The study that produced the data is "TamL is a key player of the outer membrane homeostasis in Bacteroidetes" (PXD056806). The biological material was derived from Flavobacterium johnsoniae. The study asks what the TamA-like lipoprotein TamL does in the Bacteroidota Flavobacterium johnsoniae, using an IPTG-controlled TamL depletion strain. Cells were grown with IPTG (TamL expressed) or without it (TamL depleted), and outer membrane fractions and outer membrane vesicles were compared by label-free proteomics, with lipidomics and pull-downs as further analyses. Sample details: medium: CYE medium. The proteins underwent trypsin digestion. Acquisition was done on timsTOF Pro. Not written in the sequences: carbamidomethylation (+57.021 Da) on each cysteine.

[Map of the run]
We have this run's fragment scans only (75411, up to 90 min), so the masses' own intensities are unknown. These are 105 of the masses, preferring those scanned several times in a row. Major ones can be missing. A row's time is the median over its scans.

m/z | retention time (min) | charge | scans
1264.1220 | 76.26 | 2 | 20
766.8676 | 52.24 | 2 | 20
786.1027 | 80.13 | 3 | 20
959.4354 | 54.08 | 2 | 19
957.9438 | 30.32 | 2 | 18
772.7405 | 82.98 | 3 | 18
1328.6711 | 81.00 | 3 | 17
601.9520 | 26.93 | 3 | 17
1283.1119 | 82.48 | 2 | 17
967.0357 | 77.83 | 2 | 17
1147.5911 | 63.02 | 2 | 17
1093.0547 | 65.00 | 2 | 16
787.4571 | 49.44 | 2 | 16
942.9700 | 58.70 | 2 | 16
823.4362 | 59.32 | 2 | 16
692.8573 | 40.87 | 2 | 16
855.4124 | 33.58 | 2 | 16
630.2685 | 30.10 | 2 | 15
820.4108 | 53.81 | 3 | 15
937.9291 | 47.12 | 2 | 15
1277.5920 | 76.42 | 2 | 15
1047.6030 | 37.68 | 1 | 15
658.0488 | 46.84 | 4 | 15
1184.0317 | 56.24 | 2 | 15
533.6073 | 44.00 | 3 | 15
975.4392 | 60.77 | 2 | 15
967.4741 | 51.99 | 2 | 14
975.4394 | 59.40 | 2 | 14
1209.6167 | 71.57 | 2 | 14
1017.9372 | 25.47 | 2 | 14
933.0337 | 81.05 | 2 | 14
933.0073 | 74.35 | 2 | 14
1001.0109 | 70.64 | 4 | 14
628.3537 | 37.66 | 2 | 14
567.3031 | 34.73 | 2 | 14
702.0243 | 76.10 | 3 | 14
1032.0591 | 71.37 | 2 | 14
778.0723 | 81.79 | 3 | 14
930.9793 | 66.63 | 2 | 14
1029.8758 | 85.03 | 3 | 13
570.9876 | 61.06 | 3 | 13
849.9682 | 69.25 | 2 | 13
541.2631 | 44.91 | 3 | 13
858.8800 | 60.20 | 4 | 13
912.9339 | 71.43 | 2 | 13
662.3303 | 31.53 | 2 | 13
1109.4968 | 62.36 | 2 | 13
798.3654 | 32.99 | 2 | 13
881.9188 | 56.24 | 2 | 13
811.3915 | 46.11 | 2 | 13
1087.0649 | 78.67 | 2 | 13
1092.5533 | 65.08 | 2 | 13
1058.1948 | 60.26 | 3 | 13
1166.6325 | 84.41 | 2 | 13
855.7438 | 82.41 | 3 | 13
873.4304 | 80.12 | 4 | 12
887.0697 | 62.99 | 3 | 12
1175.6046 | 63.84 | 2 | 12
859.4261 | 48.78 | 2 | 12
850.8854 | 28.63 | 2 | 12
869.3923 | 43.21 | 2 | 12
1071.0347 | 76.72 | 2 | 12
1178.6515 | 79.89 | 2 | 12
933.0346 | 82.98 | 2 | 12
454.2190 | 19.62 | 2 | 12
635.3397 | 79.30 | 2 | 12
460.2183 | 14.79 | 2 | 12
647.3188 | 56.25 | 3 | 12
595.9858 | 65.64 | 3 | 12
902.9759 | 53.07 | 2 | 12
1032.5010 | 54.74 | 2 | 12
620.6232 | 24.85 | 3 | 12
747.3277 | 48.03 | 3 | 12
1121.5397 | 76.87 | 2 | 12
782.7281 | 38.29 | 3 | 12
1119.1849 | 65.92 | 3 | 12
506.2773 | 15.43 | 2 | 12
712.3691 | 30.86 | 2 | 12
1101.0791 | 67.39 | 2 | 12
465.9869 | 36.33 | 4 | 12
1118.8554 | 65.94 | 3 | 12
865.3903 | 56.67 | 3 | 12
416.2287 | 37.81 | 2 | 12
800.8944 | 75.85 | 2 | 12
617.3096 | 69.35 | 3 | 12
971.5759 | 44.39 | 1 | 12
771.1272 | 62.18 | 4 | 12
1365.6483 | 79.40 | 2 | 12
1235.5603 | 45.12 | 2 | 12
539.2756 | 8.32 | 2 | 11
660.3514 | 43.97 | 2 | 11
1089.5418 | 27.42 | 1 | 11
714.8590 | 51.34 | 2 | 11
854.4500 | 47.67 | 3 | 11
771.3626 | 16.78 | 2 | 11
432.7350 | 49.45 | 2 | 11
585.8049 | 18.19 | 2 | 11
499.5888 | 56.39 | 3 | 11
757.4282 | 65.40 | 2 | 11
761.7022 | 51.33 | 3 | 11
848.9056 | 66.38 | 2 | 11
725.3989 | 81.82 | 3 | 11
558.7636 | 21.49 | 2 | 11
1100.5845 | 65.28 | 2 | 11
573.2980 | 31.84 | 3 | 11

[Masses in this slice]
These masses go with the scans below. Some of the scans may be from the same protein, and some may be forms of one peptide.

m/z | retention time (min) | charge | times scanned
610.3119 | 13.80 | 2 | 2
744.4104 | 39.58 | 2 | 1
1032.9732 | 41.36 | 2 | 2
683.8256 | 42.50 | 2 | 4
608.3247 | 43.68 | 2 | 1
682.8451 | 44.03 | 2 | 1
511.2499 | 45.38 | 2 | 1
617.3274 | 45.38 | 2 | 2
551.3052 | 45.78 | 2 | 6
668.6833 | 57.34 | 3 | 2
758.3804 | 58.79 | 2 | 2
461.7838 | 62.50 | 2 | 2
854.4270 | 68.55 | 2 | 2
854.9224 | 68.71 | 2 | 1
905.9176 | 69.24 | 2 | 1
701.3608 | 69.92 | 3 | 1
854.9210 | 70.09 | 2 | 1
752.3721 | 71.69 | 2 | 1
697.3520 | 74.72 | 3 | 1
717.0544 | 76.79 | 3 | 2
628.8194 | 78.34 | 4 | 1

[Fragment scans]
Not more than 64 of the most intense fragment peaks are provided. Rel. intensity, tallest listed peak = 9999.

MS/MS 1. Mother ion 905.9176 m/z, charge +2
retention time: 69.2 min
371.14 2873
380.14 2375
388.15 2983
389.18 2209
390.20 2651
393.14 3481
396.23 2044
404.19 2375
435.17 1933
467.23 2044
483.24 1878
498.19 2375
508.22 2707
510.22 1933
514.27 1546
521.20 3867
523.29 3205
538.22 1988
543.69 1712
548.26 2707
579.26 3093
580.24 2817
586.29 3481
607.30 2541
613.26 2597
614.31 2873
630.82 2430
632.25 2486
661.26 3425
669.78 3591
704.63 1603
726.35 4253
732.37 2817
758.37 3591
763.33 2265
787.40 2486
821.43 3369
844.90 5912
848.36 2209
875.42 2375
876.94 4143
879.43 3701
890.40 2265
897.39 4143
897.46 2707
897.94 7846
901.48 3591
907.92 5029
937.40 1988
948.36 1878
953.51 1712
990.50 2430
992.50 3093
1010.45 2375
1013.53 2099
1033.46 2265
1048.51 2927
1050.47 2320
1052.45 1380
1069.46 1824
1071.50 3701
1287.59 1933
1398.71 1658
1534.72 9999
Peak annotations: parent-NH3++ = 897.39, b4 = 521.20, y12-NH3++ = 758.37, b3 = 393.14, y4 = 523.29, y8 = 1048.51, y5-NH3 = 607.30, y6 = 787.40, b6 = 763.33
Best candidate: DYNQLEFNYTQTFK (90%)
Source protein: TonB-dependent receptor (Fjoh_4493, A5FBD0)

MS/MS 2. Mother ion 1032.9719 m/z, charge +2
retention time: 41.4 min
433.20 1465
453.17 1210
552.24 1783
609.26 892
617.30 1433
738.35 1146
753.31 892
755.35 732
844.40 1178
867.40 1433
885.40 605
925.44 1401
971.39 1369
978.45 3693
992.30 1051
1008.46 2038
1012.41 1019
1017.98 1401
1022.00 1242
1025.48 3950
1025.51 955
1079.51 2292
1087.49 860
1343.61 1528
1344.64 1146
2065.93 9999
Peak annotations: y9 = 978.45, y10 = 1079.51, b5 = 552.24, y12 = 1343.61, y4 = 433.20, y6-H2O = 617.30, b8-H2O = 867.40, b4 = 453.17, b6 = 609.26, b10 = 1087.49, b8 = 885.40
Best candidate: SSDYVGLYTTNQTTTDNGK (90%)
Source protein: TonB-dependent receptor (Fjoh_4493, A5FBD0)

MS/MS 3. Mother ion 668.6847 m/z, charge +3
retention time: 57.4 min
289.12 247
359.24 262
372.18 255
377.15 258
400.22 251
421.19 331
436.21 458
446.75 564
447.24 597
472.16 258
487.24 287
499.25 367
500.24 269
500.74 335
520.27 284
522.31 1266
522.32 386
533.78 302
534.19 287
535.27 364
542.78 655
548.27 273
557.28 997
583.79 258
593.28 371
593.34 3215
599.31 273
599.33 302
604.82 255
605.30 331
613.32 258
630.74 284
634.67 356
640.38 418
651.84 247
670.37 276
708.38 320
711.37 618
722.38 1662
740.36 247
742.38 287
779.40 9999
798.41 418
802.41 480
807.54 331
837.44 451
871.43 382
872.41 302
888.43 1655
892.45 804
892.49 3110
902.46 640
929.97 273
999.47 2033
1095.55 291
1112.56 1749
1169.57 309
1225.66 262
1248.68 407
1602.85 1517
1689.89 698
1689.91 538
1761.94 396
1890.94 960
Peak annotations: y7 = 779.40, y5 = 593.34, y8 = 892.49, b9 = 999.47, b10 = 1112.56, y6 = 722.38, y14 = 1602.85, y4 = 522.31, y17 = 1890.94, y15 = 1689.89, y16++ = 902.46, internal PEKDQL = 711.37, y8++ = 446.75, b8++ = 436.21, y11 = 1248.68, b8 = 871.43, b5 = 499.25, b9++ isotope = 500.74, b10-NH3 = 1095.55, b10-NH3++ = 548.27, b9++ = 500.24, y3 = 359.24, b11 = 1225.66, b11++ = 613.32, b11-NH3++ = 604.82, internal SNS = 289.12
Best candidate: LSNSPEKDQLIGEAYALR (99%)
Source protein: RagB/SusD domain protein (Fjoh_4672, A5FAV5)

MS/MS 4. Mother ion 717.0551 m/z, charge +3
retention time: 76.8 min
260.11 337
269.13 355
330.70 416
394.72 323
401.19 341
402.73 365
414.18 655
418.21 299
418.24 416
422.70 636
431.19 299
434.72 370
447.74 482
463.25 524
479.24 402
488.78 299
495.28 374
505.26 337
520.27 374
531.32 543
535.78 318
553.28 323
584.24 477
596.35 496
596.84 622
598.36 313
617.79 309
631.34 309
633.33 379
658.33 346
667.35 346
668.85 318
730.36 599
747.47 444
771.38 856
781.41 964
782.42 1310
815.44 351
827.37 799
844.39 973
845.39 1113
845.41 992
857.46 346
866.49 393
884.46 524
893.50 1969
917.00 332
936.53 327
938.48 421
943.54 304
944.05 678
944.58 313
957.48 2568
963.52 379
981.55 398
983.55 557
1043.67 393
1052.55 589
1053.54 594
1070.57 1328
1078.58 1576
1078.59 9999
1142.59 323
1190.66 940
Peak annotations: nothing assigned
Best candidate: unassigned

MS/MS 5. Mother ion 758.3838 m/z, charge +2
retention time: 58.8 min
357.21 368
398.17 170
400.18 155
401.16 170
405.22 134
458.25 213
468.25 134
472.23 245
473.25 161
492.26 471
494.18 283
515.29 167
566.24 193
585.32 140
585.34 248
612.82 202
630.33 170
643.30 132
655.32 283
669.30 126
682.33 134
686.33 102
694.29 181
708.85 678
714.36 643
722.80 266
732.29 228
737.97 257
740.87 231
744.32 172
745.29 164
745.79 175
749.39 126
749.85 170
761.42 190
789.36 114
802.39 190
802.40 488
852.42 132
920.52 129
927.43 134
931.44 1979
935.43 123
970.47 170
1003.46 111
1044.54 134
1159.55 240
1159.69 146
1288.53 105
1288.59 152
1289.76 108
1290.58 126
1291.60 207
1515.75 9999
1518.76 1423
Peak annotations: parent = 1515.75, y7 = 931.44, y11++ = 708.85, b6 = 714.36, y4 = 492.26, b3 = 357.21, y5 = 655.32, b4 = 472.23, y9 = 1159.55, y6 = 802.39, y10 = 1288.59, b5 = 585.32, y3 = 405.22
Best candidate: VKEDLEFYSVMR (99%)
Source protein: GTPase Der (der, A5FIR0)

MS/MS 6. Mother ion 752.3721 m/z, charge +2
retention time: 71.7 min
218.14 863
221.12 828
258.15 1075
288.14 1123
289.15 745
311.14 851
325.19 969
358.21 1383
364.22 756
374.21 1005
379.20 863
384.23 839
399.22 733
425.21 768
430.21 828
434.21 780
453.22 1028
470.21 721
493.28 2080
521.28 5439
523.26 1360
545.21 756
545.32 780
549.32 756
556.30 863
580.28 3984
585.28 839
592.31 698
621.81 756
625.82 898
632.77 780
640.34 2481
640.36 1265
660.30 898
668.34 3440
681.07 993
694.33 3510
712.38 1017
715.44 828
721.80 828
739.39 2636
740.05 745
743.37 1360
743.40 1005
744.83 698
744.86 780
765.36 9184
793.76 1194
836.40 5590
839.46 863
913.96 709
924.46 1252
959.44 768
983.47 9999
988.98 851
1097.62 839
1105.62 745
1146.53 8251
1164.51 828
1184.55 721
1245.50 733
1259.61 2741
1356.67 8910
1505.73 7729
Peak annotations: y9 = 983.47, y7 = 765.36, y12 = 1356.67, y10 = 1146.53, y8 = 836.40, b4 = 521.28, y5 = 580.28, y6 = 694.33, b5 = 668.34, y11 = 1259.61, b6 = 739.39, a4 = 493.28, b3 = 358.21, y4 = 523.26, parent-H2O++ = 743.37, b8 = 924.46, internal YFAA = 453.22, internal PIY = 374.21, internal PIYFA = 592.31
Best candidate: FPIYFAANGSNFR (99%)
Source protein: RagB/SusD domain protein (Fjoh_4672, A5FAV5)

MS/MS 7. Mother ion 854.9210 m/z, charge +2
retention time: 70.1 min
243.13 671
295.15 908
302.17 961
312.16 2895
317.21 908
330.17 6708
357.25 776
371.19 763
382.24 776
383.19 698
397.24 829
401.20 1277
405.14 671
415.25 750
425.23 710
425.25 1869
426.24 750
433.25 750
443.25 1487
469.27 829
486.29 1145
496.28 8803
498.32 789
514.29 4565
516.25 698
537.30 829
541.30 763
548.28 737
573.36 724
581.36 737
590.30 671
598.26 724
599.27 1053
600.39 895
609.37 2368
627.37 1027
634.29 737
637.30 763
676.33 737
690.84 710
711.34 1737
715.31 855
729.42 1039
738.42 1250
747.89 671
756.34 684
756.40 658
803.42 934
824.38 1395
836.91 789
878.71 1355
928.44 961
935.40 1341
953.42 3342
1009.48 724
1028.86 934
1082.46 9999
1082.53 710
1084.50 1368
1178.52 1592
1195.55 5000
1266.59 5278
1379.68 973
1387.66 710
Peak annotations: y9 = 1082.46, b5-H2O = 496.28, b3 = 330.17, y11 = 1266.59, y10 = 1195.55, b5 = 514.29, y8 = 953.42, b3-H2O = 312.16, b6-H2O = 609.37, b4-H2O = 425.25, y10-NH3 = 1178.52, b4 = 443.25, y7 = 824.38, y8-H2O = 935.40, b7-H2O = 738.42, a5 = 486.29, b6 = 627.37, y12 = 1379.68, a3 = 302.17, y3 = 317.21, b7 = 756.40
Best candidate: ESILALEENYDN[+0.9840]GLK (85%); else ESILALEEN[+0.9840]YDNGLK (10%)
Source protein: RagB/SusD domain protein (Fjoh_4672, A5FAV5)

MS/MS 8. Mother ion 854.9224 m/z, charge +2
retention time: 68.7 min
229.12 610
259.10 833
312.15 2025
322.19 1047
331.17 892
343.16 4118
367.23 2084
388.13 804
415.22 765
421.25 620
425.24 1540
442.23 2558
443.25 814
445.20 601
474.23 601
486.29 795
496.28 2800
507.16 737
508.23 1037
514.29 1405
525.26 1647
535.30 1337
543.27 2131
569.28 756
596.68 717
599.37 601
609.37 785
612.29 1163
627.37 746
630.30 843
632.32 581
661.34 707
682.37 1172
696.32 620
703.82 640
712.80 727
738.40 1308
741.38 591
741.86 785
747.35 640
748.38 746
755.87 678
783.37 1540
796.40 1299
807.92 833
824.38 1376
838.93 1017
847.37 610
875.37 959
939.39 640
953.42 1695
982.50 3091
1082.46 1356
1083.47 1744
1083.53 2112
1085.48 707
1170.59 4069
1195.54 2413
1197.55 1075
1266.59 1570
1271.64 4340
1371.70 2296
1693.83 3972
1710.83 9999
The same precursor as scan 7. The peaks in common include that scan's b4, b5, b6, y7, y8, y9, y10 and y11.
Peak annotations: b5-H2O = 496.28, y10 = 1195.54, b3-H2O = 312.15, y9 isotope = 1083.47, y8 = 953.42, y11 = 1266.59, b4-H2O = 425.24, b5 = 514.29, y7 = 824.38, y9 = 1082.46, b7-H2O = 738.40, b4 = 443.25, b6-H2O = 609.37, y4-NH3 = 415.22, b6 = 627.37, a6 = 599.37
Best candidate: ESILALEENYDN[+0.9840]GLK (55%)
Source protein: RagB/SusD domain protein (Fjoh_4672, A5FAV5), if the peptide is right

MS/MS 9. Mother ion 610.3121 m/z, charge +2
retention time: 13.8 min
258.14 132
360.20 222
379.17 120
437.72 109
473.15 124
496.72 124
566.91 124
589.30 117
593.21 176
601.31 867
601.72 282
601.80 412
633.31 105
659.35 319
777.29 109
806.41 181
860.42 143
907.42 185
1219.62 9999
Peak annotations: parent = 1219.62, parent-H2O++ = 601.31, parent-NH3++ = 601.80, y6 = 659.35, y3 = 360.20, y7 = 806.41, b7 = 860.42
Best candidate: QREFAVEGQR (90%)
Source protein: RagB/SusD domain protein (Fjoh_4672, A5FAV5)

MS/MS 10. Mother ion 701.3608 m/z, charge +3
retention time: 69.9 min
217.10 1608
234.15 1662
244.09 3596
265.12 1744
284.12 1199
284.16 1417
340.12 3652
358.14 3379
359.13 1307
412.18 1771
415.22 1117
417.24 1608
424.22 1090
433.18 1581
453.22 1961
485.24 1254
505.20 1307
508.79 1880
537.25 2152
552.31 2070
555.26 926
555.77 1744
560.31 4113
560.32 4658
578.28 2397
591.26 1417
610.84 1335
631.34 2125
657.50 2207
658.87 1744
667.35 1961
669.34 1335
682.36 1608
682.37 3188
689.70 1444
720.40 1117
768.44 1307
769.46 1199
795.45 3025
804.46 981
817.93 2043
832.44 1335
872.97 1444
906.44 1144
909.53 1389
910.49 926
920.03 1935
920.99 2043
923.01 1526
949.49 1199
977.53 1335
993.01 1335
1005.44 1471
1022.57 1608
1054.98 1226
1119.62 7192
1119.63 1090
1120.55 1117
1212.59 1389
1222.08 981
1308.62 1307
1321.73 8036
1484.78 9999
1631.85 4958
Peak annotations: y12 = 1484.78, y11 = 1321.73, y9 = 1119.62, y13 = 1631.85, y9++ = 560.32, b3-H2O = 340.12, b2 = 244.09, b3 = 358.14, y5 = 682.37, y6 = 795.45, y15-H2O++ = 920.99, internal YT = 265.12, y8 = 1022.57, y14++ = 872.97, y10++ = 610.84, internal IFY = 424.22
Best candidate: ENNIFYTTPINIQHEIR (99%)
Source protein: TonB-dependent receptor (Fjoh_4493, A5FBD0)

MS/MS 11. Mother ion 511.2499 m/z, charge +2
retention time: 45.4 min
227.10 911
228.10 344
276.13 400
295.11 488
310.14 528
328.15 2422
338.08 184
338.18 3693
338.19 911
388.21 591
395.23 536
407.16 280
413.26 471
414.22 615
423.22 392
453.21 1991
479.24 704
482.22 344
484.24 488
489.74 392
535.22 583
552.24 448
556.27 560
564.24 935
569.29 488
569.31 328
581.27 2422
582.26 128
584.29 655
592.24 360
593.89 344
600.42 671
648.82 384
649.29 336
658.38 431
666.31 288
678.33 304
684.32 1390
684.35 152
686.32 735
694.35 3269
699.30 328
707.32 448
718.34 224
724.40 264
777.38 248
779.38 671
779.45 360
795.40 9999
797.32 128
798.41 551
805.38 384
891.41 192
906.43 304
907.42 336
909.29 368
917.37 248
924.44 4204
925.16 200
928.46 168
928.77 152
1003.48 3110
Peak annotations: y6 = 795.40, y7 = 924.44, y5 = 694.35, b3 = 328.15, y4 = 581.27, y3 = 453.21, b6 = 684.32, y4-NH3 = 564.24, b2 = 227.10, y2 = 338.19, b3-H2O = 310.14, b5 = 569.29, b4-H2O = 423.22, y7-NH3 = 907.42, y7-H2O = 906.43, b6-H2O = 666.31, internal QDY = 407.16, y6-H2O = 777.38
Best candidate: PETLQDYR (99%)
Source protein: RagB/SusD domain protein (Fjoh_4672, A5FAV5)

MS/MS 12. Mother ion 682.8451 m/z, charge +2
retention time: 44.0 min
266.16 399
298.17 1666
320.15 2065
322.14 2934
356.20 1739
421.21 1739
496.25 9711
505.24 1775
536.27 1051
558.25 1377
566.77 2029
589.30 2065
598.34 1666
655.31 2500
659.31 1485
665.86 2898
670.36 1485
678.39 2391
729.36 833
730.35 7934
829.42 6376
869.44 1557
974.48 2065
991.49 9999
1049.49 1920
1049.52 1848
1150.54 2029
Peak annotations: y4 = 496.25, y6 = 730.35, y7 = 829.42, internal TGY = 322.14, y8-H2O = 974.48, y10-H2O++ = 566.77, y10 = 1150.54, y9 = 1049.49, internal TGYV = 421.21, b3-H2O = 298.17, b8 = 869.44, y5 = 659.31, b5 = 536.27
Best candidate: LTTGYVAYPDHK (99%)
Source protein: RagB/SusD domain protein (Fjoh_4672, A5FAV5)

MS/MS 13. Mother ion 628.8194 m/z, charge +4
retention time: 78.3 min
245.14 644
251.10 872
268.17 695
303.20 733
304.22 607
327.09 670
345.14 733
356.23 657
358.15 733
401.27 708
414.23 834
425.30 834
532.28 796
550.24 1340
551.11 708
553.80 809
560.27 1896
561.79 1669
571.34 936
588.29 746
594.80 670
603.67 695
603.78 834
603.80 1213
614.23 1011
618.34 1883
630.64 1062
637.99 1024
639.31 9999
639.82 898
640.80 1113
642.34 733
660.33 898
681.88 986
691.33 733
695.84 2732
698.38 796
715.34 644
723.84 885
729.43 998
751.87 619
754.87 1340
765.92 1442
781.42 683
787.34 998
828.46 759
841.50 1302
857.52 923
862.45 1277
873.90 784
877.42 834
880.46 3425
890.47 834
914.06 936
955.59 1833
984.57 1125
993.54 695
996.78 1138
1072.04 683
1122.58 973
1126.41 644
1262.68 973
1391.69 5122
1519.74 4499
Peak annotations: nothing assigned
Best candidate: unidentified

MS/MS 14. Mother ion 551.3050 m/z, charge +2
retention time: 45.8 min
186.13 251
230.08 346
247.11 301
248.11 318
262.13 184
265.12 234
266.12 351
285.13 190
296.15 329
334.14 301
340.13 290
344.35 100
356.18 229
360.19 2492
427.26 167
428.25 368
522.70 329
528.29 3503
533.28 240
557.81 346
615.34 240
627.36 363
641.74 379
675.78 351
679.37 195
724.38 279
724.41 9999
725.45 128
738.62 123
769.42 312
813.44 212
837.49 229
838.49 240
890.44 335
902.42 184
Peak annotations: y7 = 724.41, y5 = 528.29, b3-H2O = 360.19, y6 = 627.36, b2-H2O = 247.11, y8 isotope = 838.49, b2 = 265.12, y8 = 837.49
Best candidate: YTIPVPANAR (90%)
Source protein: RagB/SusD domain protein (Fjoh_4672, A5FAV5)

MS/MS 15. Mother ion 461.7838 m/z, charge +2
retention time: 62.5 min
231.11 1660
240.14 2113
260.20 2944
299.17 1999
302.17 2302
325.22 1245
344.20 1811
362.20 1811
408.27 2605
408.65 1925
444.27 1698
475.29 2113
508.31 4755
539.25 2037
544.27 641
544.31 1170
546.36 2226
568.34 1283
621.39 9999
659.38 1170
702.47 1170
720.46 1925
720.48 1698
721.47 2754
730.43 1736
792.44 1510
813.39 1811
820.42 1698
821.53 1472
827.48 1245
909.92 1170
Peak annotations: y5 = 621.39, y4 = 508.31, y2 = 260.20, b3 = 302.17, internal LTFI = 475.29, y6 = 720.46, internal LTF = 362.20
Best candidate: TTVLTFIK (98%)
Source protein: RagB/SusD domain protein (Fjoh_4672, A5FAV5)

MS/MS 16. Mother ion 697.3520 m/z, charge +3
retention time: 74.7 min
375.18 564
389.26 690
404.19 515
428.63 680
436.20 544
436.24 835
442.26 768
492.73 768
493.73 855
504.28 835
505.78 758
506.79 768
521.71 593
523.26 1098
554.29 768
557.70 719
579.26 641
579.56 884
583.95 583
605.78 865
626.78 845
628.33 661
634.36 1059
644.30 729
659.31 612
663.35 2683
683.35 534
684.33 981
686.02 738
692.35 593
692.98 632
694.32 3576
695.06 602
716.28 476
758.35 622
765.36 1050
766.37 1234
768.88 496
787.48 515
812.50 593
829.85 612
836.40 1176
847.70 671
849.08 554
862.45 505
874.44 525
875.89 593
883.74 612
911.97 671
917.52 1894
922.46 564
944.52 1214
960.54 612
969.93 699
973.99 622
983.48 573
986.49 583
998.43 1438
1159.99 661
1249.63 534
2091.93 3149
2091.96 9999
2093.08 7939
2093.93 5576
Compared with scan 6, this peptide measures about 586.30 Da heavier. Recurring here: that scan's y4, y6, y7, y8 and y9. Shifted by that mass: scan 6's b3 to 944.52 (b8 here).
Peak annotations: y6 = 694.32, b11++ = 663.35, b8 = 944.52, y8 = 836.40, y4 = 523.26, y7 = 765.36, y3 = 436.24, b9++ = 554.29, y17-NH3++ = 986.49, y9 = 983.48
Best candidate: TTDLRFPIYFAANGSNFR (90%)
Source protein: RagB/SusD domain protein (Fjoh_4672, A5FAV5)

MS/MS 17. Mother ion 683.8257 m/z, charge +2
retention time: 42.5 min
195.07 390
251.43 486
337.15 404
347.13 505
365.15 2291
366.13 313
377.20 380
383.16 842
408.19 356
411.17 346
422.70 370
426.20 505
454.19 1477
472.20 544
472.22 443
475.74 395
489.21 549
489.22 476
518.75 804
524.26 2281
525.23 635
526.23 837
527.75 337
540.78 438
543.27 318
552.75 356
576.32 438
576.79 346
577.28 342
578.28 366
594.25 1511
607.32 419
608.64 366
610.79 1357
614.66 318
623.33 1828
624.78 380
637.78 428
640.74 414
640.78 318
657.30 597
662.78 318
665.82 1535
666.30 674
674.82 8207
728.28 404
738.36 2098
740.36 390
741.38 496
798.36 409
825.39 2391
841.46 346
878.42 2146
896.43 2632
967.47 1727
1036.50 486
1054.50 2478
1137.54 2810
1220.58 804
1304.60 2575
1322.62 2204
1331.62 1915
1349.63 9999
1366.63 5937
Peak annotations: nothing assigned
Best candidate: unidentified

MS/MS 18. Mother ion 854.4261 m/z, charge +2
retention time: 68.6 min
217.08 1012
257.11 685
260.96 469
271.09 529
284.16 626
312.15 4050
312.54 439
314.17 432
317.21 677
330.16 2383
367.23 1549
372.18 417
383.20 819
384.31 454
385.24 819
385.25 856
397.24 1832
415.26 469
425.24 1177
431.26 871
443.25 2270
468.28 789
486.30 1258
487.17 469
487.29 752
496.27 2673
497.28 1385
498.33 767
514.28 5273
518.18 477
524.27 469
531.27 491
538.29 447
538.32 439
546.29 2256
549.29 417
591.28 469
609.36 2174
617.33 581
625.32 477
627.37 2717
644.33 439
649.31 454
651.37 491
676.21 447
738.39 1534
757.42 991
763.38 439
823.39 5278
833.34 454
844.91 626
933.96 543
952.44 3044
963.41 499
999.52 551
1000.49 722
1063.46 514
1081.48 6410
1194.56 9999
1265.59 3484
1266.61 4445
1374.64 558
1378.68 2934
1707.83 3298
Against scan 7, this peptide measures about 0.99 Da lighter. The peaks in common include that scan's b3, b4, b5 and b6. Moved by the same mass: that scan's y7 to 823.39, y8 to 952.44, y9 to 1081.48, y10 to 1194.56, y11 to 1265.59.
Peak annotations: y10 = 1194.56, y9 = 1081.48, y7 = 823.39, b5 = 514.28, b3-H2O = 312.15, y11 = 1265.59, y8 = 952.44, y12 = 1378.68, b6 = 627.37, b5-H2O = 496.27, b3 = 330.16, b4 = 443.25, y5 = 546.29, b6-H2O = 609.36, b7-H2O = 738.39, b4-H2O = 425.24, b2 = 217.08, y4 = 431.26, y9-H2O = 1063.46, a4 = 415.26, internal ALE = 314.17
Best candidate: ESILALEENYDNGLK (99%)
Source protein: RagB/SusD domain protein (Fjoh_4672, A5FAV5)

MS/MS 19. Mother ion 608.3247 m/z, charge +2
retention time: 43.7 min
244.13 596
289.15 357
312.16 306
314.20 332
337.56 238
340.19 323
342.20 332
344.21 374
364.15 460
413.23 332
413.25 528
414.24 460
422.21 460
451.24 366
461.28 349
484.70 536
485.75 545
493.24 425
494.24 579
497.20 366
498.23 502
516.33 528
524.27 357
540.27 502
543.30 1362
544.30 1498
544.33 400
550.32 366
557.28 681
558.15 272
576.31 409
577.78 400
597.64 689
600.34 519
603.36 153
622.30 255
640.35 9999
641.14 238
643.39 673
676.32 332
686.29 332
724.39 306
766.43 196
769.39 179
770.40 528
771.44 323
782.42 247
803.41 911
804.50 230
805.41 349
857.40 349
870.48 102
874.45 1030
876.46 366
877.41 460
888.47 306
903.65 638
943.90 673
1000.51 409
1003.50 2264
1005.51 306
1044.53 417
Peak annotations: y6 = 640.35, y9 = 1003.50, y5 = 543.30, y8 = 874.45, y7 = 803.41, internal PPPAM = 494.24, b7 = 770.40, internal EAY = 364.15, y9-H2O++ = 493.24, b5 = 576.31, a3 = 314.20, b3 = 342.20, b4 = 413.23
Best candidate: VIEAYPPPAMK (99%)
Source protein: GTPase Der (der, A5FIR0)

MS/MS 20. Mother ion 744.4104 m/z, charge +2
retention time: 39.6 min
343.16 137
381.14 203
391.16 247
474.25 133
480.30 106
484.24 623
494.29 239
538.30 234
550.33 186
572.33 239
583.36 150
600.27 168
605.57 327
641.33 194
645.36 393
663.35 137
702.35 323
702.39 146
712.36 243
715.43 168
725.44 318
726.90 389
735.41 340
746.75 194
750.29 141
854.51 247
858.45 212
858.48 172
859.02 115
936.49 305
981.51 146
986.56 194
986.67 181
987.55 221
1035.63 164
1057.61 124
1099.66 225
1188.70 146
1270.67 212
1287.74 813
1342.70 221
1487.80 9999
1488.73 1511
Peak annotations: y12 = 1287.74, b5-H2O = 484.24, parent-H2O++ = 735.41, b7-H2O = 725.44, y10 = 1099.66, b12 = 1270.67, y9 = 986.56, y10++ = 550.33, y8 = 858.48
Best candidate: AETSLKLNNLADAK (85%); else AETSLKLNNIADAK (5%)
Source protein: RagB/SusD domain protein (Fjoh_4672, A5FAV5)

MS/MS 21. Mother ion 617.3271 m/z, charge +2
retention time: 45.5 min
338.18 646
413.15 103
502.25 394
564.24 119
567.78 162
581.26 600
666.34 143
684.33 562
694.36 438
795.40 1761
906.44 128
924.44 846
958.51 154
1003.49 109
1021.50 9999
Against scan 11, this peptide measures about 212.15 Da heavier. The peaks in common include that scan's y2, y4, y5, y6 and y7.
Peak annotations: y8 = 1021.50, y6 = 795.40, y7 = 924.44, y2 = 338.18, y4 = 581.26, y5 = 694.36, y8-H2O++ = 502.25, y9++ = 567.78, y7-H2O = 906.44, y4-NH3 = 564.24, y8-H2O = 1003.49
Best candidate: VIPETLQDYR (99%)
Source protein: RagB/SusD domain protein (Fjoh_4672, A5FAV5)

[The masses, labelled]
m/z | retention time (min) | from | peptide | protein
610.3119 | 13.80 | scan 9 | QREFAVEGQR | RagB/SusD domain protein (A5FAV5)
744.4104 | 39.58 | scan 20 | AETSLKLNNLADAK | RagB/SusD domain protein (A5FAV5)
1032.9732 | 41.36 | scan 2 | SSDYVGLYTTNQTTTDNGK | TonB-dependent receptor (A5FBD0)
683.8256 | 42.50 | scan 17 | unknown | -
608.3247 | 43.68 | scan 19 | VIEAYPPPAMK | der
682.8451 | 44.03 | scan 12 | LTTGYVAYPDHK | RagB/SusD domain protein (A5FAV5)
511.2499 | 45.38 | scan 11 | PETLQDYR | RagB/SusD domain protein (A5FAV5)
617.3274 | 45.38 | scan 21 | VIPETLQDYR | RagB/SusD domain protein (A5FAV5)
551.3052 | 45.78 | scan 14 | YTIPVPANAR | RagB/SusD domain protein (A5FAV5)
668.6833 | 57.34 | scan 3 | LSNSPEKDQLIGEAYALR | RagB/SusD domain protein (A5FAV5)
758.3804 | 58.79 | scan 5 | VKEDLEFYSVMR | der
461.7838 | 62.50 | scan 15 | TTVLTFIK | RagB/SusD domain protein (A5FAV5)
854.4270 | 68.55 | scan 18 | ESILALEENYDNGLK | RagB/SusD domain protein (A5FAV5)
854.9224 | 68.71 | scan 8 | ESILALEENYDN[+0.9840]GLK (uncertain) | RagB/SusD domain protein (A5FAV5), if the peptide is right
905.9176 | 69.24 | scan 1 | DYNQLEFNYTQTFK | TonB-dependent receptor (A5FBD0)
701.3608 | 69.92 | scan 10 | ENNIFYTTPINIQHEIR | TonB-dependent receptor (A5FBD0)
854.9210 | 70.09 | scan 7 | ESILALEENYDN[+0.9840]GLK (site uncertain) | RagB/SusD domain protein (A5FAV5)
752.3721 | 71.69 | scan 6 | FPIYFAANGSNFR | RagB/SusD domain protein (A5FAV5)
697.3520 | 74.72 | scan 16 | TTDLRFPIYFAANGSNFR | RagB/SusD domain protein (A5FAV5)
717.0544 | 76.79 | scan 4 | unknown | -
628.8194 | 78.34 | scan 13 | unknown | -

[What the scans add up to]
- Scans 1, 2 and 10: 3 peptides of TonB-dependent receptor (Fjoh_4493, A5FBD0). These scans cover residues 268-286, 362-375 and 617-633 of its 791 residues.
- Scans 3, 6, 7, 9, 11, 12, 14, 15, 16, 18, 20 and 21: 11 peptides of RagB/SusD domain protein (Fjoh_4672, A5FAV5). These scans cover residues 32-41, 44-55, 119-136, 263-277, 293-310, 333-354, 386-395 and 425-434 of its 440 residues. Scan 8 may belong here too.
- Scans 5 and 19: 2 peptides of GTPase Der (der, A5FIR0). These scans cover residues 241-252 and 368-378 of its 437 residues.